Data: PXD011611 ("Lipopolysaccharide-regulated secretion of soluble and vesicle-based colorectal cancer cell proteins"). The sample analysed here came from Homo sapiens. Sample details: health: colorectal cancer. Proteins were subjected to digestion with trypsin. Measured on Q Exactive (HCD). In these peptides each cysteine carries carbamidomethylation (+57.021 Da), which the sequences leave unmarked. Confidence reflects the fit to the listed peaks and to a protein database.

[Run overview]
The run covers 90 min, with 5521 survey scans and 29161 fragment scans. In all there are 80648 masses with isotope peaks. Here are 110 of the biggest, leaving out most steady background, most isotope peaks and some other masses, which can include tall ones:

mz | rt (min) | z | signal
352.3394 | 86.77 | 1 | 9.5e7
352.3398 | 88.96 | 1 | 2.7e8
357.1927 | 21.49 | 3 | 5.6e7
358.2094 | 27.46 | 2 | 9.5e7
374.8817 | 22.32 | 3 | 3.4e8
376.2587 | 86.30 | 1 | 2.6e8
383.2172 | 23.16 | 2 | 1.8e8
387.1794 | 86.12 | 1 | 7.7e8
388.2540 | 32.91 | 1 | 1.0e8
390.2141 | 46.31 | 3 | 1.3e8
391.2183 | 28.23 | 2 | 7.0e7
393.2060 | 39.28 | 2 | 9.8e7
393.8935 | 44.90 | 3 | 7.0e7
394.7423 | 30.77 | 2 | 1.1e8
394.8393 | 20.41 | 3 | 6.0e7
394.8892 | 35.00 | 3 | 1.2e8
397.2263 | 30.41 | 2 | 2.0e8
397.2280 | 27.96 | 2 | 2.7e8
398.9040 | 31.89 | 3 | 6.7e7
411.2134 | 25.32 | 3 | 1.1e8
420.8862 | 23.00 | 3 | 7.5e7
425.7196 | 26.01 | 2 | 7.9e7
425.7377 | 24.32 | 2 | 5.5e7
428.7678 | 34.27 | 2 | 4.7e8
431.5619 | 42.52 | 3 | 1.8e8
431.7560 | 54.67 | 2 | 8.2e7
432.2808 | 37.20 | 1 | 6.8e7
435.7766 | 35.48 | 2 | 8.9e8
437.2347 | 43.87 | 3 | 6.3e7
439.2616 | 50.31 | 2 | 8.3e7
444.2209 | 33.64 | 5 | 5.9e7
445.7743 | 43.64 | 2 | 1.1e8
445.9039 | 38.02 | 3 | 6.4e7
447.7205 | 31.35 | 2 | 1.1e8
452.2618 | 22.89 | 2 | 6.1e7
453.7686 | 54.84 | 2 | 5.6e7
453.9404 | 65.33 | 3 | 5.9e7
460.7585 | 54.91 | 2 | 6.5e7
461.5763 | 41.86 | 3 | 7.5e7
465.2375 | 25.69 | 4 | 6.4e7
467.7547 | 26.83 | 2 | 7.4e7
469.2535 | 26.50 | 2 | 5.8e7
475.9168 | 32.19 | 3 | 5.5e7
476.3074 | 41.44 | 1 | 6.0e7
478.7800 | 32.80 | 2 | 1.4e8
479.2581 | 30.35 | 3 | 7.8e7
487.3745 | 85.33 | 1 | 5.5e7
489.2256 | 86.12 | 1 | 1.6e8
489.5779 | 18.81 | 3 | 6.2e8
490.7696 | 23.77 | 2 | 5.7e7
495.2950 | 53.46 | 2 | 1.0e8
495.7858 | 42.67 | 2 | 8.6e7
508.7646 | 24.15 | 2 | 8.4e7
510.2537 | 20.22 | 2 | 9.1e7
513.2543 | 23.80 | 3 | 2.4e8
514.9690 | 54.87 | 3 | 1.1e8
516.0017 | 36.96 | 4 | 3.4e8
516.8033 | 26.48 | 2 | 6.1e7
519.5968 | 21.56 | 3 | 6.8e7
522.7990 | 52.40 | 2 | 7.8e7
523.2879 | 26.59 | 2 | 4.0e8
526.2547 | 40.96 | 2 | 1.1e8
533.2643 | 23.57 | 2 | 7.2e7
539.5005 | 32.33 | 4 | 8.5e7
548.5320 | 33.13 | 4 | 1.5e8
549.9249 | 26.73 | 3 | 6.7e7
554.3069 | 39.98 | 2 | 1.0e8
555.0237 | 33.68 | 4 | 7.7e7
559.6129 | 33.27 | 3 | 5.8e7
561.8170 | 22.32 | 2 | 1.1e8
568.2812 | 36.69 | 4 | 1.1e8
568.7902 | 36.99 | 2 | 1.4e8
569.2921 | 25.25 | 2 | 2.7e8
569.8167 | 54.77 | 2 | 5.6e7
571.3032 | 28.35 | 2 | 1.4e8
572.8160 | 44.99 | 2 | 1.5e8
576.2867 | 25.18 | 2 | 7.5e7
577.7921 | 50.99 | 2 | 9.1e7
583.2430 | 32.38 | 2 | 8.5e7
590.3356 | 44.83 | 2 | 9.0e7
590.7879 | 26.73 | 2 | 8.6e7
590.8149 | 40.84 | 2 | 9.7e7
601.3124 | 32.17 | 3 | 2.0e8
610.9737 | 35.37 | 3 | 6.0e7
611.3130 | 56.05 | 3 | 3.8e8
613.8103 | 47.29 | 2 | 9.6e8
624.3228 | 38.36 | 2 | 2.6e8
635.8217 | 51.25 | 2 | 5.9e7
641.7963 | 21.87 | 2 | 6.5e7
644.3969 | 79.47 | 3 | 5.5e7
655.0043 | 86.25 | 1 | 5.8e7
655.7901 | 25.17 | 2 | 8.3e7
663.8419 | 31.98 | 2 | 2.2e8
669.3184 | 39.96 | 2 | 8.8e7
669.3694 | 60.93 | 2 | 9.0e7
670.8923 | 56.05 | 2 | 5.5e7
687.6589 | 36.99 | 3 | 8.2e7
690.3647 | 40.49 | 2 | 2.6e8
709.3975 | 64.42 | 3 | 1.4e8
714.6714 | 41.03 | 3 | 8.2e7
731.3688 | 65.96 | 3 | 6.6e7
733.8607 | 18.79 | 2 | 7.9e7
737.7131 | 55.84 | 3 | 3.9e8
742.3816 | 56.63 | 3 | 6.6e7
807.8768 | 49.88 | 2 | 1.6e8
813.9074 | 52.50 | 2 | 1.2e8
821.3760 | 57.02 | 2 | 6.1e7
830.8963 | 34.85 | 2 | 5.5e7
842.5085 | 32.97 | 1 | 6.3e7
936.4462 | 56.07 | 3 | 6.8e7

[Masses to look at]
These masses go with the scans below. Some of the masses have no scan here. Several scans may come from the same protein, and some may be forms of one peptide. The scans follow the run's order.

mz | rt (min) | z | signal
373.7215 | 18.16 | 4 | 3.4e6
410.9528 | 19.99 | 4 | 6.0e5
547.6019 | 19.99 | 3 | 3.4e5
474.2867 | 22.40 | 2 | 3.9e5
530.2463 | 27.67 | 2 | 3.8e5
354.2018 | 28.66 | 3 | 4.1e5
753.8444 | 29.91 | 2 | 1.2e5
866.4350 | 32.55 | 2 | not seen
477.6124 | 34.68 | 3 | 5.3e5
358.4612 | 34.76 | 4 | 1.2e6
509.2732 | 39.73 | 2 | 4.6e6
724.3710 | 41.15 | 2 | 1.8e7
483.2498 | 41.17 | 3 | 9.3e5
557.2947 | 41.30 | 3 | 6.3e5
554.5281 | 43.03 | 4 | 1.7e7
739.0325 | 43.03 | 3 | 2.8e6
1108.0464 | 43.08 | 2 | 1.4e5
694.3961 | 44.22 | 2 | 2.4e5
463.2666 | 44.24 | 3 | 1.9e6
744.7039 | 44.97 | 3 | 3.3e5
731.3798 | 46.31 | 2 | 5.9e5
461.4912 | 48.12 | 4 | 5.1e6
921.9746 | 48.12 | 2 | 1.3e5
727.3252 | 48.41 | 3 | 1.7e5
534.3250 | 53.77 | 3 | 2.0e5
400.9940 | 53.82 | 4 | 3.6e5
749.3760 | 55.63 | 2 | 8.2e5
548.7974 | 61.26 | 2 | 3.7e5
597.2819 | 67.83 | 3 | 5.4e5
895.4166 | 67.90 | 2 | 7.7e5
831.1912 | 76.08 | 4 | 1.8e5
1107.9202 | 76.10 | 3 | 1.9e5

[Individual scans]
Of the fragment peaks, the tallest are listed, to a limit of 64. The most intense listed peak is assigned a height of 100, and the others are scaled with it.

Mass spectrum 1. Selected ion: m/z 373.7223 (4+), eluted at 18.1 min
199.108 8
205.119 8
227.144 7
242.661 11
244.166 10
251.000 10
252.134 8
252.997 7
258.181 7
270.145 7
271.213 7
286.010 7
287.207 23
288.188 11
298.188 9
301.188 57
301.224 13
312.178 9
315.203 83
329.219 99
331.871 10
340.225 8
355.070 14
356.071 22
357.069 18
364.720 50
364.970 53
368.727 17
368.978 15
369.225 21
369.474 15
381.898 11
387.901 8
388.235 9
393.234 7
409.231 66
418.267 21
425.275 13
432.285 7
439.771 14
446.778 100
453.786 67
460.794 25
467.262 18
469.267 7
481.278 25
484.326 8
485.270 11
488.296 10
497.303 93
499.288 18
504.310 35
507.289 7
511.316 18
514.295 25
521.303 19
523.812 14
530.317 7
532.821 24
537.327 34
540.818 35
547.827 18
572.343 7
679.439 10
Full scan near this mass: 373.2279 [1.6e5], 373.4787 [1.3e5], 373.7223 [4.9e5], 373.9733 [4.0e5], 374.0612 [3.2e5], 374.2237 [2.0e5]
Fragment matches:
312.178 → y2
409.231 → y3
205.119 → y3++
537.327 → y4
432.285 → y7++
460.794 → y8++
511.316 → y9++
199.108 → b2-NH3
270.145 → b3-NH3
369.225 → precursor-H2O++++
369.474 → precursor-H2O++++ 13C
Leading candidate: KSAPSTGGVK[Trimethyl]KPHR - speculative

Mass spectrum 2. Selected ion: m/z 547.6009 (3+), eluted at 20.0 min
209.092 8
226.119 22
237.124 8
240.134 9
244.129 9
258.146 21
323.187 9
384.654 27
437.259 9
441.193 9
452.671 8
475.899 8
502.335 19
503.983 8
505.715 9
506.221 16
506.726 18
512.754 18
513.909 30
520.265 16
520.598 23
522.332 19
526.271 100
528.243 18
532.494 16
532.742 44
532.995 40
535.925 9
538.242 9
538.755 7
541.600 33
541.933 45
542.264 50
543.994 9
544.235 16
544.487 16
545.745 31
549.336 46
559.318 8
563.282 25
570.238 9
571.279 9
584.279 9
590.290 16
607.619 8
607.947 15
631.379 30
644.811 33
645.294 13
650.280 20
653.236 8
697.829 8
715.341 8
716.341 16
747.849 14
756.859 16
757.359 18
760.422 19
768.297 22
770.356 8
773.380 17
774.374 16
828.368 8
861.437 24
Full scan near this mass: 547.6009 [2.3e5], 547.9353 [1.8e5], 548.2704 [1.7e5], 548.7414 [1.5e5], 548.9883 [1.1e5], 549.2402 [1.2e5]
Fragment matches:
502.335 → y4
631.379 → y5
760.422 → y6
437.259 → y7++
768.297 → b6
384.654 → b6++
441.193 → b7++
505.715 → b8++
570.238 → b9++
747.849 → b12++
258.146 → y2-NH3
526.271 → precursor-CH4SO+++
541.600 → precursor-H2O+++
541.933 → precursor-NH3+++
542.264 → precursor-NH3+++ 13C
Leading candidate: [Gln->pyro-Glu]-QEM[Oxidation]HKDLEEVKQK - good

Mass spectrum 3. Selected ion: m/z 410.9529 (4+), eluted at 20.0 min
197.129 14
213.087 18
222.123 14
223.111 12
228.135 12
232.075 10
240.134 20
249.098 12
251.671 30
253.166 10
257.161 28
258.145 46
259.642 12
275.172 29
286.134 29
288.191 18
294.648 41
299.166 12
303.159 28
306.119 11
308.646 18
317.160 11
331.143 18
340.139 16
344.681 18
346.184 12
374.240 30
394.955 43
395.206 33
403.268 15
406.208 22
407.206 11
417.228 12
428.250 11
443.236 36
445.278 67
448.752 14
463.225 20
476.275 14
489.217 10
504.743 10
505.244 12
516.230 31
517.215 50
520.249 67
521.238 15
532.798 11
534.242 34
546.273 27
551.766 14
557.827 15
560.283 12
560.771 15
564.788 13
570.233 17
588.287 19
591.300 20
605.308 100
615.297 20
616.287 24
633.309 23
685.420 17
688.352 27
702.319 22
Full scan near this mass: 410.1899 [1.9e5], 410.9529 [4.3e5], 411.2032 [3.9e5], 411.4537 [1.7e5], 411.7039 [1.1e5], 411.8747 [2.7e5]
Fragment matches:
275.172 → y2
403.268 → y3
251.671 → y4++
570.233 → b9++
257.161 → y2-H2O
258.145 → y2-NH3
428.250 → y7-H2O++
213.087 → a2
394.955 → precursor-CH4SO++++
395.206 → precursor-CH4SO++++ 13C
Leading candidate: [Gln->pyro-Glu]-QEM[Oxidation]HKDLEEVKQK - good

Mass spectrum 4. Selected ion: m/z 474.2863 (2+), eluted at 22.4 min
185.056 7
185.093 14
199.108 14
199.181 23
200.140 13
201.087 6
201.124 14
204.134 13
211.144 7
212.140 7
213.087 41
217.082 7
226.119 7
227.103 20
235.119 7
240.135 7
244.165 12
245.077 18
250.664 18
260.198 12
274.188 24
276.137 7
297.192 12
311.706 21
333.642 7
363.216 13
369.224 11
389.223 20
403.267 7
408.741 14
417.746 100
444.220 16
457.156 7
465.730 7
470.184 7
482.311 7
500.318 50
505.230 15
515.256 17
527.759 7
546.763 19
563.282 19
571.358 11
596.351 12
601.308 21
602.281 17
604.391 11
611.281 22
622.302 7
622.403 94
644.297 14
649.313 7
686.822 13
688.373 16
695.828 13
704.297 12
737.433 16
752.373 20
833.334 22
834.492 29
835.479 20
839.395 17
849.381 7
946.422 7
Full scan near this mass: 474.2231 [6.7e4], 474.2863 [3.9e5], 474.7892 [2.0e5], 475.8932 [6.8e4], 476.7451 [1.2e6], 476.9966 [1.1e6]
Fragment matches:
260.198 → y2
622.403 → y5
311.706 → y5++
737.433 → y6
369.224 → y6++
834.492 → y7
417.746 → y7++
211.144 → b2
688.373 → b6
408.741 → y7-H2O++
363.216 → internal PHK
Leading candidate: IPDPHKLK - firm

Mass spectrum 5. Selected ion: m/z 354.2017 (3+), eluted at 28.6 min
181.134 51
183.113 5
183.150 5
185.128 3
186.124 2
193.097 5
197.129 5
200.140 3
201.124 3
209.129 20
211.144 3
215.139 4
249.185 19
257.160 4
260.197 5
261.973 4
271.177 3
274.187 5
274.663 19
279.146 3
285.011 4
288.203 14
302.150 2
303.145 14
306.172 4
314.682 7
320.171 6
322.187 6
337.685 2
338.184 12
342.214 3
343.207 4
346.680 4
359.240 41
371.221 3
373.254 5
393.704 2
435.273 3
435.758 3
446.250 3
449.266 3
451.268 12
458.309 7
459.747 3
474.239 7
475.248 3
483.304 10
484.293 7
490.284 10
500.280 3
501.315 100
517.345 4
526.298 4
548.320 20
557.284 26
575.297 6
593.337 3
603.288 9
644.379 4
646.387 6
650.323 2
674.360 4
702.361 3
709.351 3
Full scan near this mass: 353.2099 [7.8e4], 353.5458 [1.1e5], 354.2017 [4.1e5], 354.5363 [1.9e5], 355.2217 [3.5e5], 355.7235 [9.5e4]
Fragment matches:
288.203 → y2
359.240 → y3
458.309 → y4
644.379 → y6
371.221 → y7++
449.266 → y8++
320.171 → b2
474.239 → b4
603.288 → b5
302.150 → b5++
702.361 → b6
271.177 → y2-NH3
342.214 → y3-NH3
303.145 → b2-NH3
446.250 → a4
575.297 → a5
674.360 → a6
Leading candidate: YRPGT[Formyl]VALR - good

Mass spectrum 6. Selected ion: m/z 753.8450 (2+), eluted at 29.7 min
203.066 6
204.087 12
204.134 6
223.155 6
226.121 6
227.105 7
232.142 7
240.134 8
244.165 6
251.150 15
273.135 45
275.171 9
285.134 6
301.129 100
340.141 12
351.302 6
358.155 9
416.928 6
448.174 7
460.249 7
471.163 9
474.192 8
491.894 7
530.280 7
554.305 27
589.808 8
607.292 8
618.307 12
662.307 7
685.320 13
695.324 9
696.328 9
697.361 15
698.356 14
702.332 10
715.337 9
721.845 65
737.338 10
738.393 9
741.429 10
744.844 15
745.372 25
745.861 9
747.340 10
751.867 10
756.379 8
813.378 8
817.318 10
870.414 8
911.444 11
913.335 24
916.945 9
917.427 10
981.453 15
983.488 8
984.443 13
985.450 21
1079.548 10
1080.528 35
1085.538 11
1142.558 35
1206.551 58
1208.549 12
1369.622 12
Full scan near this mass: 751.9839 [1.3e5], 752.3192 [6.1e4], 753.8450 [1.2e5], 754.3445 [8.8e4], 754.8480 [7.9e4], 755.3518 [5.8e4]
Fragment matches:
204.134 → y2
275.171 → y3
460.249 → y5
607.292 → y6
1206.551 → y12
1369.622 → y13
685.320 → y13++
301.129 → b2
358.155 → b3
813.378 → b7
1085.538 → y11-CH4SO
1142.558 → y12-CH4SO
340.141 → b3-H2O
273.135 → a2
721.845 → precursor-CH4SO++
744.844 → precursor-H2O++
Leading candidate: HYGP[Oxidation]GWVSM[Oxidation]ANAGK - tentative / HYGPGW[Oxidation]VSM[Oxidation]ANAGK - speculative
These differ only in where the modification sits.

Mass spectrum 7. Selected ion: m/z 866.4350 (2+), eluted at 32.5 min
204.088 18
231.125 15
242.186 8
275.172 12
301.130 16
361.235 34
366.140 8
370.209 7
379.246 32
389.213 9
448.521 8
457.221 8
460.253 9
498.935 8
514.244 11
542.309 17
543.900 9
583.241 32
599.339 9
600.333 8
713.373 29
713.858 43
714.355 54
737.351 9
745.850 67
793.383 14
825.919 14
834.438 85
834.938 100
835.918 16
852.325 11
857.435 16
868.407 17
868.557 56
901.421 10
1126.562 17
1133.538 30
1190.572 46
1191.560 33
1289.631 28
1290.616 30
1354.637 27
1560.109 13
Fragment matches:
275.172 → y3
389.213 → y4
460.253 → y5
793.383 → y8
1133.538 → y11
1190.572 → y12
745.850 → y14++
242.186 → b2
379.246 → b3
542.309 → b4
599.339 → b5
1126.562 → y12-CH4SO
1289.631 → y13-CH4SO
361.235 → b3-H2O
834.438 → precursor-CH4SO++
857.435 → precursor-H2O++
834.938 → precursor-CH4SO++ 13C
Leading candidate: LKHYGPGWVSM[Oxidation]ANAGK - firm

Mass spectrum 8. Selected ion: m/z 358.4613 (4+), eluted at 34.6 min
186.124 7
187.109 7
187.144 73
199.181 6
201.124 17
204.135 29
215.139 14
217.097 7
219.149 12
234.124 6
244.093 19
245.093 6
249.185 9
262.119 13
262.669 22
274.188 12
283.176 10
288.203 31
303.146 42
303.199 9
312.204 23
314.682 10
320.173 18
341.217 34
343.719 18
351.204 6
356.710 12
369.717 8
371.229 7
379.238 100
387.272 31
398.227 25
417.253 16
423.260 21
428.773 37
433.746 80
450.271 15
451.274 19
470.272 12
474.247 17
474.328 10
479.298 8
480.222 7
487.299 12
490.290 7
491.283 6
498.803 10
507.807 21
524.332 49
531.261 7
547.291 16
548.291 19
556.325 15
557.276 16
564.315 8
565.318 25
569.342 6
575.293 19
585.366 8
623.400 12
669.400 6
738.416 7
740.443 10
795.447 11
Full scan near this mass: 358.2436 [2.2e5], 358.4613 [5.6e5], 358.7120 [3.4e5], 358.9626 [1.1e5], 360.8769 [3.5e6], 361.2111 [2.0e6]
Compared with scan 5, the neutral mass is about 370.23 Da heavier. The peaks in common include that scan's b2, b4 and y2.
Fragment matches:
288.203 → y2
343.719 → y5++
379.238 → y6++
428.773 → y7++
479.298 → y8++
507.807 → y9++
371.229 → y10+++
423.260 → y11+++
320.173 → b2
474.247 → b4
575.293 → b5
669.400 → y5-NH3
740.443 → y6-NH3
498.803 → y9-H2O++
303.146 → b2-NH3
470.272 → internal ALRE
Leading candidate: YRPGTVALREIR - firm

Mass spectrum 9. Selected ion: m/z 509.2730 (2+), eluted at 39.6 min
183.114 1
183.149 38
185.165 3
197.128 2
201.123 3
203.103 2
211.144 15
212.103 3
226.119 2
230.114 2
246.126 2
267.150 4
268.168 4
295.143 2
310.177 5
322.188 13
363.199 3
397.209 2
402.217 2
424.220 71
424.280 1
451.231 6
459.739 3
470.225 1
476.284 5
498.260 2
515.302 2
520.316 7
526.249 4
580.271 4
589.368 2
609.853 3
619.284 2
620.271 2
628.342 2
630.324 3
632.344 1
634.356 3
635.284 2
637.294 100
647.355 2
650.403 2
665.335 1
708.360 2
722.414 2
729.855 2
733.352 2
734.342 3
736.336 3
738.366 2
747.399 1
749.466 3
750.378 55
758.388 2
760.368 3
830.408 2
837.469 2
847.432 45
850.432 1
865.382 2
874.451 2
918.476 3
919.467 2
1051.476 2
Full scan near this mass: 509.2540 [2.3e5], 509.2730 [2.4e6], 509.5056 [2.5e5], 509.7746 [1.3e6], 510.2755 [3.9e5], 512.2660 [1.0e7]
Fragment matches:
322.188 → y2
451.231 → y3
580.271 → y4
637.294 → y5
750.378 → y6
847.432 → y7
424.220 → y7++
918.476 → y8
459.739 → y8++
268.168 → b3
619.284 → y5-H2O
620.271 → y5-NH3
733.352 → y6-NH3
830.408 → y7-NH3
183.149 → internal PL-CO
211.144 → internal PL
397.209 → internal PLGE
526.249 → internal PLGEE
Leading candidate: VAPLGEEFR - firm

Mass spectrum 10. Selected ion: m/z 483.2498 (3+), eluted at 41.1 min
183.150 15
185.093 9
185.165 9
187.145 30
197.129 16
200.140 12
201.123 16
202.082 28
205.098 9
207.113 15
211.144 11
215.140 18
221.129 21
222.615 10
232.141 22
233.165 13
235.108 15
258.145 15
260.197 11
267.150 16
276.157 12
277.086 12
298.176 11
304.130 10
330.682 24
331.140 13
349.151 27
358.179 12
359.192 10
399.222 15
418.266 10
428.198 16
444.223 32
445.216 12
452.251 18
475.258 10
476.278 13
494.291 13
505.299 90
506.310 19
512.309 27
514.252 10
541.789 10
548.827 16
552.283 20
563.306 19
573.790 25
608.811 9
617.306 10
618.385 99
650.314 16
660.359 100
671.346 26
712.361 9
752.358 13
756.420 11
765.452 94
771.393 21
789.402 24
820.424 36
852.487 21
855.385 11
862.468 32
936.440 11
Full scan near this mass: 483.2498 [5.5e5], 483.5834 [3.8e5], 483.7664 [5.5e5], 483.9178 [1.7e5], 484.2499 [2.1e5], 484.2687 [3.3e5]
Fragment matches:
276.157 → y2
476.278 → y4
563.306 → y5
660.359 → y6
330.682 → y6++
789.402 → y7
936.440 → y8
573.790 → y10++
617.306 → y11++
215.140 → b2
399.222 → b4
512.309 → b5
258.145 → y2-H2O
771.393 → y7-H2O
541.789 → y10-CH4SO++
197.129 → b2-H2O
187.145 → a2
298.176 → internal SPL
358.179 → internal PLM[Oxidation]
445.216 → internal SPLM[Oxidation]
514.252 → internal PSSIE
Leading candidate: ITSPLM[Oxidation]EPSSIEK - firm
Apparently also in the isolation window: NSFISSALK, 2+, precursor 483.77. Ions: b2 202.082, y2 260.197, b3 349.151, y4 418.266, y5 505.299, y6 618.385, y7 765.452, b8 820.424, y8 852.487

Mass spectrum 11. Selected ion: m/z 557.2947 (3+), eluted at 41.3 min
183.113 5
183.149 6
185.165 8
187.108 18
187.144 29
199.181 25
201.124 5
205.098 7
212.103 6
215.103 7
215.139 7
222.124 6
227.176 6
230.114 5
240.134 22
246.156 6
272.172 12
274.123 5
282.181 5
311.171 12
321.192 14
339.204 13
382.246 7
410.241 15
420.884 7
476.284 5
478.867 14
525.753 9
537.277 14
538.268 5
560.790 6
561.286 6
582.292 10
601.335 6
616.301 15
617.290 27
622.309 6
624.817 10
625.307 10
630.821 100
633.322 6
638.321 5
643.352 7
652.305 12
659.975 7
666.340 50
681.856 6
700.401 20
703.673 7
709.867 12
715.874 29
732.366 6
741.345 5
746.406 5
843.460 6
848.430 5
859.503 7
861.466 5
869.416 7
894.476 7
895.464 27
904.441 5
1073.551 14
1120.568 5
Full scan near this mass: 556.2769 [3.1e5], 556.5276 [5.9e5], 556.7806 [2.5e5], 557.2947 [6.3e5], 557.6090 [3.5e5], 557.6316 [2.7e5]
Fragment matches:
246.156 → y2
525.753 → y9++
582.292 → y10++
630.821 → y11++
666.340 → y12++
715.874 → y13++
240.134 → b2
339.204 → b3
410.241 → b4
622.309 → y11-NH3++
222.124 → b2-H2O
321.192 → b3-H2O
382.246 → a4
282.181 → internal APL
Leading candidate: [Gln->pyro-Glu]-QKVAPLGEEFREGAR - good

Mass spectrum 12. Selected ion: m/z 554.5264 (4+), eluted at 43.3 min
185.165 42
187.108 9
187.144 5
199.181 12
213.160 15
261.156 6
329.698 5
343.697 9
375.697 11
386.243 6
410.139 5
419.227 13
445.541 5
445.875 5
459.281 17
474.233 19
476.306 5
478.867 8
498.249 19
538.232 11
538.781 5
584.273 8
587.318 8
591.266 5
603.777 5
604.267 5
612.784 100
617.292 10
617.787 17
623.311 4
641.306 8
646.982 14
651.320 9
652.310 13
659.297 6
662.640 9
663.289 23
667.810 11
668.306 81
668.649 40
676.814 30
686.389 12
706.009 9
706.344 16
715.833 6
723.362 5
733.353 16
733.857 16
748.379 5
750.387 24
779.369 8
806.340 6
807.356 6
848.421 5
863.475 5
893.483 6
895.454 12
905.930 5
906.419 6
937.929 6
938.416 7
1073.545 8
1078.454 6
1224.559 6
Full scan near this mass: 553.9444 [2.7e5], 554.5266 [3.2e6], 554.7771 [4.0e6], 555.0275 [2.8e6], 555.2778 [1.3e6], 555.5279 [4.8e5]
Fragment matches:
261.156 → y3
419.227 → y5
848.421 → y9
498.249 → y10++
584.273 → y12++
1224.559 → y13
612.784 → y13++
676.814 → y14++
733.353 → y15++
937.929 → y18++
706.009 → y20+++
213.160 → b2
750.387 → b6
375.697 → b6++
863.475 → b7
652.310 → b18+++
187.108 → y2-NH3
603.777 → y13-H2O++
604.267 → y13-NH3++
667.810 → y14-H2O++
686.389 → b6-CH4SO
185.165 → a2
410.139 → internal DFM[Oxidation]
538.232 → internal KDFM[Oxidation]
706.344 → y20+++ 13C
733.857 → y15++ 13C
Leading candidate: VIKDFM[Oxidation]IQGGDFTRGDGTGGK - firm

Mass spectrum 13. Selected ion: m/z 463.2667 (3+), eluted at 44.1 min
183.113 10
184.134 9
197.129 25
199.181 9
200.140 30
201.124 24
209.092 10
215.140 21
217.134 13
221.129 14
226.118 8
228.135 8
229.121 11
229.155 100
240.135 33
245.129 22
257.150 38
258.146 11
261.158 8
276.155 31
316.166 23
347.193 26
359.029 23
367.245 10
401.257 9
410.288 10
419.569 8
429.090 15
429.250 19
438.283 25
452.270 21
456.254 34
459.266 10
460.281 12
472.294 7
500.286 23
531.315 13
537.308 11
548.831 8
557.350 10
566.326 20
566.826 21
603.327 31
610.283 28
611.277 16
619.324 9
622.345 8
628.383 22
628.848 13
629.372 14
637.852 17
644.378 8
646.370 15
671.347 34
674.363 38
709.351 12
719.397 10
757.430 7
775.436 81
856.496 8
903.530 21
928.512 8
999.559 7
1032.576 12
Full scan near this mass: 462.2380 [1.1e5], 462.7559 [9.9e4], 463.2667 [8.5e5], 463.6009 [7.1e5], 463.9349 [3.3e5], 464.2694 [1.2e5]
Fragment matches:
276.155 → y2
347.193 → y3
460.281 → y4
531.315 → y5
775.436 → y7
903.530 → y8
452.270 → y8++
1032.576 → y9
566.326 → y10++
637.852 → y11++
257.150 → b2
928.512 → b8
258.146 → y2-H2O
757.430 → y7-H2O
628.848 → y11-H2O++
456.254 → b8-NH3++
229.155 → a2
316.166 → internal PFA
429.250 → internal PFAI
500.286 → internal PFAIA
628.383 → internal PFAIAK
566.826 → y10++ 13C
Leading candidate: IE[Methyl]VEKPFAIAKE - good

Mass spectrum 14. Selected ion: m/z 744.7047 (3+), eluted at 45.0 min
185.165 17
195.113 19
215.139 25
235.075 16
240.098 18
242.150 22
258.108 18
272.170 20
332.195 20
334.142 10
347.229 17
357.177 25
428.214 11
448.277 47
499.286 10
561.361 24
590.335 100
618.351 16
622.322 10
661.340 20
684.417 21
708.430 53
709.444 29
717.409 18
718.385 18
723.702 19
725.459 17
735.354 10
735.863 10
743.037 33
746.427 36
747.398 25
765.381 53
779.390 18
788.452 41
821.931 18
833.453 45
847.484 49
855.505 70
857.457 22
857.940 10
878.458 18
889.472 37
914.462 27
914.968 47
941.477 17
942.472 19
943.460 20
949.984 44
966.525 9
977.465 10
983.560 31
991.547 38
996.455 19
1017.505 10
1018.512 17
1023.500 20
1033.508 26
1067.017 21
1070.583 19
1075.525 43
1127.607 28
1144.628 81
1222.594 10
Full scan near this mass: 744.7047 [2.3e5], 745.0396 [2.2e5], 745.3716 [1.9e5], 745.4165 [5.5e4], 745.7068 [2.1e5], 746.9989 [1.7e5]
Fragment matches:
347.229 → y3
448.277 → y4
561.361 → y5
708.430 → y6
855.505 → y7
983.560 → y8
1070.583 → y9
1127.607 → y10
821.931 → y15++
857.457 → y16++
914.462 → y17++
949.984 → y18++
1023.500 → y19++
1067.017 → y20++
334.142 → b3
966.525 → y8-NH3
941.477 → y18-NH3++
914.968 → y17++ 13C
Leading candidate: VSM[Oxidation]ANAGKDTNGSQFFITTVK - firm

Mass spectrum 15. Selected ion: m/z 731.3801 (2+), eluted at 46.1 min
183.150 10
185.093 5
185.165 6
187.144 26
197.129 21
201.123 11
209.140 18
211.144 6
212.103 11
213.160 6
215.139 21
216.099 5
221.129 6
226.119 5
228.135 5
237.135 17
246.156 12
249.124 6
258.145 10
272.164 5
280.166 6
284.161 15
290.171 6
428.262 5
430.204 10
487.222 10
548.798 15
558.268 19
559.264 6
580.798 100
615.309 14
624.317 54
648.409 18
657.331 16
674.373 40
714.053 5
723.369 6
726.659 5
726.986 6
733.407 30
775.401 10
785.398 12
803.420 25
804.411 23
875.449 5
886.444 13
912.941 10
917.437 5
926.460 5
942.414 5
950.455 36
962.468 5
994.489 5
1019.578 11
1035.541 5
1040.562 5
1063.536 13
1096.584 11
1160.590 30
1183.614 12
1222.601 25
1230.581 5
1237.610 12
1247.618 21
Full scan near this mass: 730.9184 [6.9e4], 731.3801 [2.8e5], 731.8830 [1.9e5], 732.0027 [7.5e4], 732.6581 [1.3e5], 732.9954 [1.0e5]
Relative to scan 10, the neutral mass is about 14.02 Da heavier. The peaks in common include that scan's b2. Shifted by that mass, divided by the ion's charge: scan 10's y2 to 290.171, y6 to 674.373, y7 to 803.420, y8 to 950.455, y10++ to 580.798.
Fragment matches:
290.171 → y2
674.373 → y6
803.420 → y7
950.455 → y8
1063.536 → y9
1160.590 → y10
580.798 → y10++
1247.618 → y11
624.317 → y11++
215.139 → b2
272.164 → y2-H2O
785.398 → y7-H2O
1096.584 → y10-CH4SO
548.798 → y10-CH4SO++
615.309 → y11-H2O++
197.129 → b2-H2O
284.161 → b3-H2O
187.144 → a2
183.150 → internal PL-CO
185.093 → internal SP
201.123 → internal SI
211.144 → internal PL
487.222 → internal PLM[Oxidation]E
Leading candidate: ITSPLM[Oxidation]EPSSIE[Methyl]K - good

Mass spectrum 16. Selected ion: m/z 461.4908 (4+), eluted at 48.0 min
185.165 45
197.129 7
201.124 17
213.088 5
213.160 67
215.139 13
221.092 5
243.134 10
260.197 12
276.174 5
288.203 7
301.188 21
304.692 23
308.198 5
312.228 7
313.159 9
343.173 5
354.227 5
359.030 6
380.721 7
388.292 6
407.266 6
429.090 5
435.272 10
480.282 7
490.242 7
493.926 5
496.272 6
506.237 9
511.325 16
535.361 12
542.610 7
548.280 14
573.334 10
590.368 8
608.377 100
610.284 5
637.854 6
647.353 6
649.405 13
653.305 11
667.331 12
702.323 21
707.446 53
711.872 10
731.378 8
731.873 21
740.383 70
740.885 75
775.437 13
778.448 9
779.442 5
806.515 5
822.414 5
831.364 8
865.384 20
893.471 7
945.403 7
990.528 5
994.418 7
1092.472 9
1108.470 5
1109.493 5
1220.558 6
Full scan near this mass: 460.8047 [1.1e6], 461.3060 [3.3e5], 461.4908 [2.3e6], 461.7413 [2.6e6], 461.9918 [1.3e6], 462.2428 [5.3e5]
Fragment matches:
260.197 → y2
388.292 → y3
535.361 → y4
649.405 → y5
778.448 → y6
893.471 → y7
990.528 → y8
647.353 → y10++
711.872 → y11++
740.383 → y12++
493.926 → y12+++
548.280 → y13+++
201.124 → b2
380.721 → y6-H2O++
731.378 → y12-H2O++
731.873 → y12-NH3++
343.173 → internal GER
490.242 → internal GERF
506.237 → internal YGER
740.885 → y12++ 13C
Leading candidate: SIYGERFPDENFKLK - firm
Apparently also in the isolation window: IVVPPLPGK, 2+, precursor 460.30. Ions: b2 213.160, y3 301.188, b3 312.228, y5 511.325, y6 608.377, y7 707.446, y8 806.515

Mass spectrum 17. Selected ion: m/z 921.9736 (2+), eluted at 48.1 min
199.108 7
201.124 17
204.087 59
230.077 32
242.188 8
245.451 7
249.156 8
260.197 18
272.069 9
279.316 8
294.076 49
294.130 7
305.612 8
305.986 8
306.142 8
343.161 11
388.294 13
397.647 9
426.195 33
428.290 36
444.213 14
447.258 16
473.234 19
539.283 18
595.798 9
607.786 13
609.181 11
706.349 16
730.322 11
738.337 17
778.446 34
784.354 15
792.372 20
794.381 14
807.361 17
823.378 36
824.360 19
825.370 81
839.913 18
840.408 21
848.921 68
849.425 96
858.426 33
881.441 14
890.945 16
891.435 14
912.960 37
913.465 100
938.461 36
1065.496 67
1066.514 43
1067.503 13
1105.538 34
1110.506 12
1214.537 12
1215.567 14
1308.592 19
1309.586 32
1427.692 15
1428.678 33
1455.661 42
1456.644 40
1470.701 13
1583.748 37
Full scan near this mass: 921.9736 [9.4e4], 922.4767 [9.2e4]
Same neutral mass as scan 16, at another charge and at about the same time. Recurring here: that scan's b2, y2, y3 and y6.
Fragment matches:
260.197 → y2
388.294 → y3
778.446 → y6
201.124 → b2
706.349 → b6
1065.496 → b9
1308.592 → b11
1455.661 → b12
1583.748 → b13
792.372 → b13++
848.921 → b14++
242.188 → y2-H2O
839.913 → b14-H2O++
840.408 → b14-NH3++
912.960 → precursor-H2O++
913.465 → precursor-NH3++
849.425 → b14++ 13C
Leading candidate: SIYGERFPDENFKLK - firm

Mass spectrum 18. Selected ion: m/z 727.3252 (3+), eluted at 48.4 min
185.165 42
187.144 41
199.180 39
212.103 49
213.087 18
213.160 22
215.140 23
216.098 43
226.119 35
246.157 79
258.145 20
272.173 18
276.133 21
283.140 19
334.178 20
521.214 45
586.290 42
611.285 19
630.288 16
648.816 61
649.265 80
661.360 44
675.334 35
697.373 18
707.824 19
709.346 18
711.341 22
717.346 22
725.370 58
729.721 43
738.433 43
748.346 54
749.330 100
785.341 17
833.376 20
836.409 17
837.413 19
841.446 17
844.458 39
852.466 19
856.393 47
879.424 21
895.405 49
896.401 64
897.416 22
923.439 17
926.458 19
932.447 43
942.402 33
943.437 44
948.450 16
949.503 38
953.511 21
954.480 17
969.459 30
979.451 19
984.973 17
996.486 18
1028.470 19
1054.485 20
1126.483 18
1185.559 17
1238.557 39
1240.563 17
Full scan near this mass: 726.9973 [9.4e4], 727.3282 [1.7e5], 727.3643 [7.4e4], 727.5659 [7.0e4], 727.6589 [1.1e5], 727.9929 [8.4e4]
Fragment matches:
246.157 → y2
521.214 → y4
649.265 → y5
748.346 → y6
895.405 → y7
283.140 → b3
942.402 → b8
1126.483 → b10
896.401 → y7 13C
Leading candidate: GPQLFHM[Oxidation]DPSGTFVQCDAR as its M+1 isotope - tentative

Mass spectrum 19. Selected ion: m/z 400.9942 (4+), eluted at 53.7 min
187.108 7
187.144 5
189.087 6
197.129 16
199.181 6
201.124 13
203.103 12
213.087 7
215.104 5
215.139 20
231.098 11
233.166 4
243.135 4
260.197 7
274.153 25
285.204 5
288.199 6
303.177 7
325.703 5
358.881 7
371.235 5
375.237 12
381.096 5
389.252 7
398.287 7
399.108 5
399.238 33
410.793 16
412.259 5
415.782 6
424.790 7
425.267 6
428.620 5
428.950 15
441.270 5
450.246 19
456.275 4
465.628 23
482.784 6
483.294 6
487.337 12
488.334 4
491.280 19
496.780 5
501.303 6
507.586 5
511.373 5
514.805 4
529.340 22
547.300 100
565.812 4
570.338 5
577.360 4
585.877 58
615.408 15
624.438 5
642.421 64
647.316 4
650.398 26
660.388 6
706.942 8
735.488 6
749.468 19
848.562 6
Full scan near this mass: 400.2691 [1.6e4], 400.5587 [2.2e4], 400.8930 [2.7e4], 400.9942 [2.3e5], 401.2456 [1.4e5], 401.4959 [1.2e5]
Fragment matches:
303.177 → y2
450.246 → y3
547.300 → y4
274.153 → y4++
660.388 → y5
529.340 → y8++
585.877 → y9++
642.421 → y10++
428.620 → y10+++
706.942 → y11++
189.087 → b2
577.360 → y9-NH3++
203.103 → internal TE-CO
213.087 → internal TE-H2O
215.139 → internal EL-CO
231.098 → internal TE
243.135 → internal EL
285.204 → internal RK
398.287 → internal IRK
511.373 → internal LIRK
Leading candidate: STELLIRKLPFQR - firm

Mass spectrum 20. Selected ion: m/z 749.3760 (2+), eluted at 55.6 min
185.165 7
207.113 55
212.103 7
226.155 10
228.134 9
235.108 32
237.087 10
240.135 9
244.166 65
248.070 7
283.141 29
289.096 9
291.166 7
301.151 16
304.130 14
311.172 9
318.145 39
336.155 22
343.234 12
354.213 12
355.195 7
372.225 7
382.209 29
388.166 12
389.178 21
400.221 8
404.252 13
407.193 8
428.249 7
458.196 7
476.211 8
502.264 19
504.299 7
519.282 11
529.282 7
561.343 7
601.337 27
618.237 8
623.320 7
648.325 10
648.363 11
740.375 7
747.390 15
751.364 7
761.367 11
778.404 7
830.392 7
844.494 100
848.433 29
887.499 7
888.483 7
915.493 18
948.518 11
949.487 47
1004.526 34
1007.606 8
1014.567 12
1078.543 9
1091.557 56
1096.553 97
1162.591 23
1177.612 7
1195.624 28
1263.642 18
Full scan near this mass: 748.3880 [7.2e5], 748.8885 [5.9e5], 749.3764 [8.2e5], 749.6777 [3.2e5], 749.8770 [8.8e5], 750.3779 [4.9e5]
Fragment matches:
244.166 → y2
343.234 → y3
561.343 → y5
844.494 → y8
1004.526 → y9
1091.557 → y10
1162.591 → y11
1263.642 → y12
235.108 → b2
336.155 → b3
407.193 → b4
226.155 → y2-H2O
623.320 → y12-H2O++
318.145 → b3-H2O
476.211 → b5-H2O
207.113 → a2
740.375 → precursor-H2O++
248.070 → internal SC
355.195 → internal PVSA
502.264 → internal PVSAF
601.337 → internal PVSAFV
Leading candidate: SFTASCPVSAFVPK - firm

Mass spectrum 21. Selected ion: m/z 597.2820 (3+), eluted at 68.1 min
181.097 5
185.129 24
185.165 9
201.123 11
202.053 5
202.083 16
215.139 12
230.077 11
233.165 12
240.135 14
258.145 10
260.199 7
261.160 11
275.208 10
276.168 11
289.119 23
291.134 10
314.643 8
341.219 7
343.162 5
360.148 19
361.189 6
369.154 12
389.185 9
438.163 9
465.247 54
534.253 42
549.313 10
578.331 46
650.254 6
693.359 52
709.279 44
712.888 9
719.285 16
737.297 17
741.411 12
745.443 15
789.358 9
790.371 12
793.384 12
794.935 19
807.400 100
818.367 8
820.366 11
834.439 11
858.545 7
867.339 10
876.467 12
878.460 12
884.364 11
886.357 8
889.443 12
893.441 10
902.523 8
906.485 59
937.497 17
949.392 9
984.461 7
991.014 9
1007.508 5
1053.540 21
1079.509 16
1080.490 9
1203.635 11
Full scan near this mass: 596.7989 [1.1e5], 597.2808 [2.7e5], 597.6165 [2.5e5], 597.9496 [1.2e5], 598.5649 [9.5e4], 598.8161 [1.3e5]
Fragment matches:
793.384 → y6
1053.540 → y8
389.185 → b4
737.297 → b7
884.364 → b8
889.443 → y7-NH3
719.285 → b7-H2O
820.366 → b8-CH4SO
867.339 → b8-NH3
361.189 → a4
Leading candidate: AM[Oxidation]GIM[Oxidation]NSFLNDIFER - good

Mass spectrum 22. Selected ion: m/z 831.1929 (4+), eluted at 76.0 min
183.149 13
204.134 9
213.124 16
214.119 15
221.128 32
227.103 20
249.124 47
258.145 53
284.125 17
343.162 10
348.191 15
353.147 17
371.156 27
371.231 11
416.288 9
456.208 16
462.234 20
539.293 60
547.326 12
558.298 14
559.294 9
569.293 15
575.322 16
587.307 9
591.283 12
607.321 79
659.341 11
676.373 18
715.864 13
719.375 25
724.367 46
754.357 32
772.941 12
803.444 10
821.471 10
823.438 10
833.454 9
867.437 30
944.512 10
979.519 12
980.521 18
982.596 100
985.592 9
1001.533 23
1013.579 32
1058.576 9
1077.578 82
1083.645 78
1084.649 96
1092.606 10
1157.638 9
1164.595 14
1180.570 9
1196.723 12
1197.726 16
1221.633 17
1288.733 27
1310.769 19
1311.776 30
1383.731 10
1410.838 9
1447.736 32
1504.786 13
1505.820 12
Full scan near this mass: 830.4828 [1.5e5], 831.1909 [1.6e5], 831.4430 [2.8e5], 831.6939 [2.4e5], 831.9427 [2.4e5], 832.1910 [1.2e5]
Fragment matches:
607.321 → y5
754.357 → y6
867.437 → y7
980.521 → y8
1077.578 → y9
539.293 → y9++
1221.633 → y11
1447.736 → y13
724.367 → y13++
258.145 → b3
371.231 → b4
587.307 → b6
803.444 → y7-CH4SO
1013.579 → y9-CH4SO
1157.638 → y11-CH4SO
1383.731 → y13-CH4SO
569.293 → b6-H2O
284.125 → internal PEG
371.156 → internal PEGS
591.283 → internal PSTAYA
Leading candidate: SAVLSEPVLFLKPSTAYAPEGSPILM[Oxidation]PAYTR - good

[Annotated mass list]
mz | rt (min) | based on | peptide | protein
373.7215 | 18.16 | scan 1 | KSAPSTGGVK[Trimethyl]KPHR (only a guess) | H3-3A, if the peptide is right
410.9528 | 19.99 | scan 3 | [Gln->pyro-Glu]-QEM[Oxidation]HKDLEEVKQK | APOA1 of Bos taurus, a contaminant
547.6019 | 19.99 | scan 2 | [Gln->pyro-Glu]-QEM[Oxidation]HKDLEEVKQK | APOA1 of Bos taurus, a contaminant
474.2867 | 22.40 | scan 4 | IPDPHKLK | FAHD1
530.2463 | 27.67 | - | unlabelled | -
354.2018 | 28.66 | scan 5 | YRPGT[Formyl]VALR | H3-3A (or a close relative)
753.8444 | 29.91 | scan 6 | HYGP[Oxidation]GWVSM[Oxidation]ANAGK (only a guess) | PPIB, if the peptide is right
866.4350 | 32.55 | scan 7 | LKHYGPGWVSM[Oxidation]ANAGK | PPIB
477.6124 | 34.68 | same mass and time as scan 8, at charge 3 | YRPGTVALREIR | H3-3A (or a close relative)
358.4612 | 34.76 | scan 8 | YRPGTVALREIR | H3-3A (or a close relative)
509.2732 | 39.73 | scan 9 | VAPLGEEFR | APOA1 of Bos taurus, a contaminant
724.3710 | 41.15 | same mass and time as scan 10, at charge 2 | ITSPLM[Oxidation]EPSSIEK | PSMA5
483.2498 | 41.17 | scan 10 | ITSPLM[Oxidation]EPSSIEK | PSMA5
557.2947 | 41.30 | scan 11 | [Gln->pyro-Glu]-QKVAPLGEEFREGAR | APOA1 of Bos taurus, a contaminant
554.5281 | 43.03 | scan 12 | VIKDFM[Oxidation]IQGGDFTRGDGTGGK | PPIB
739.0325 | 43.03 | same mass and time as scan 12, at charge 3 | VIKDFM[Oxidation]IQGGDFTRGDGTGGK | PPIB
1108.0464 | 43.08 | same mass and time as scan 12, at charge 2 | VIKDFM[Oxidation]IQGGDFTRGDGTGGK | PPIB
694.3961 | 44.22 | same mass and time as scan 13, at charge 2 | IE[Methyl]VEKPFAIAKE | PPIB
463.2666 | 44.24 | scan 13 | IE[Methyl]VEKPFAIAKE | PPIB
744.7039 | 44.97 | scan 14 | VSM[Oxidation]ANAGKDTNGSQFFITTVK | PPIB
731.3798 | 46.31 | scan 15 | ITSPLM[Oxidation]EPSSIE[Methyl]K | PSMA5
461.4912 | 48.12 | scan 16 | SIYGERFPDENFKLK | PPIB
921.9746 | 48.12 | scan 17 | SIYGERFPDENFKLK | PPIB
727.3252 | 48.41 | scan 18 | GPQLFHM[Oxidation]DPSGTFVQCDAR as its M+1 isotope (uncertain) | PSMA5, if the peptide is right
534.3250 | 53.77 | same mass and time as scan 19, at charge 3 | STELLIRKLPFQR | H3-3A (or a close relative)
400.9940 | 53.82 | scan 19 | STELLIRKLPFQR | H3-3A (or a close relative)
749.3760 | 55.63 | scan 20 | SFTASCPVSAFVPK | FAHD1
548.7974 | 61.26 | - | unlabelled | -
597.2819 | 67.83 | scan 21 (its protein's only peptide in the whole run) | AM[Oxidation]GIM[Oxidation]NSFLNDIFER | H2BC20P (or a close relative) (rests on one peptide)
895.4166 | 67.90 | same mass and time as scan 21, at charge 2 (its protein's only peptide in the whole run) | AM[Oxidation]GIM[Oxidation]NSFLNDIFER | H2BC20P (or a close relative) (rests on one peptide)
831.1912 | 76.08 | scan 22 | SAVLSEPVLFLKPSTAYAPEGSPILM[Oxidation]PAYTR | FAHD1
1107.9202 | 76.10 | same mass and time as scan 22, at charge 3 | SAVLSEPVLFLKPSTAYAPEGSPILM[Oxidation]PAYTR | FAHD1

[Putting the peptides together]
- Scans 2, 3, 9 and 11: 3 peptides of Apolipoprotein A-I (APOA1, P15497, Bos taurus), a common contaminant. These scans cover residues 107-119 and 140-154 of its 265 residues.
- Scans 4, 20 and 22: 3 peptides of Oxaloacetate tautomerase FAHD1, mitochondrial (FAHD1, Q6P587). These scans cover residues 33-63, 121-134 and 137-144 of its 221 residues.
- Scans 5, 8 and 19: 3 peptides of Histone H3.3 (H3-3A, P84243). These scans cover residues 42-53 and 58-70 of its 136 residues. Each could also come from a close relative. Scan 1 may belong here too.
- Scans 7, 12, 13, 14, 16 and 17: 5 peptides of Peptidyl-prolyl cis-trans isomerase B (PPIB, P23284). These scans cover residues 96-158 and 205-216 of its 216 residues. Scan 6 may belong here too.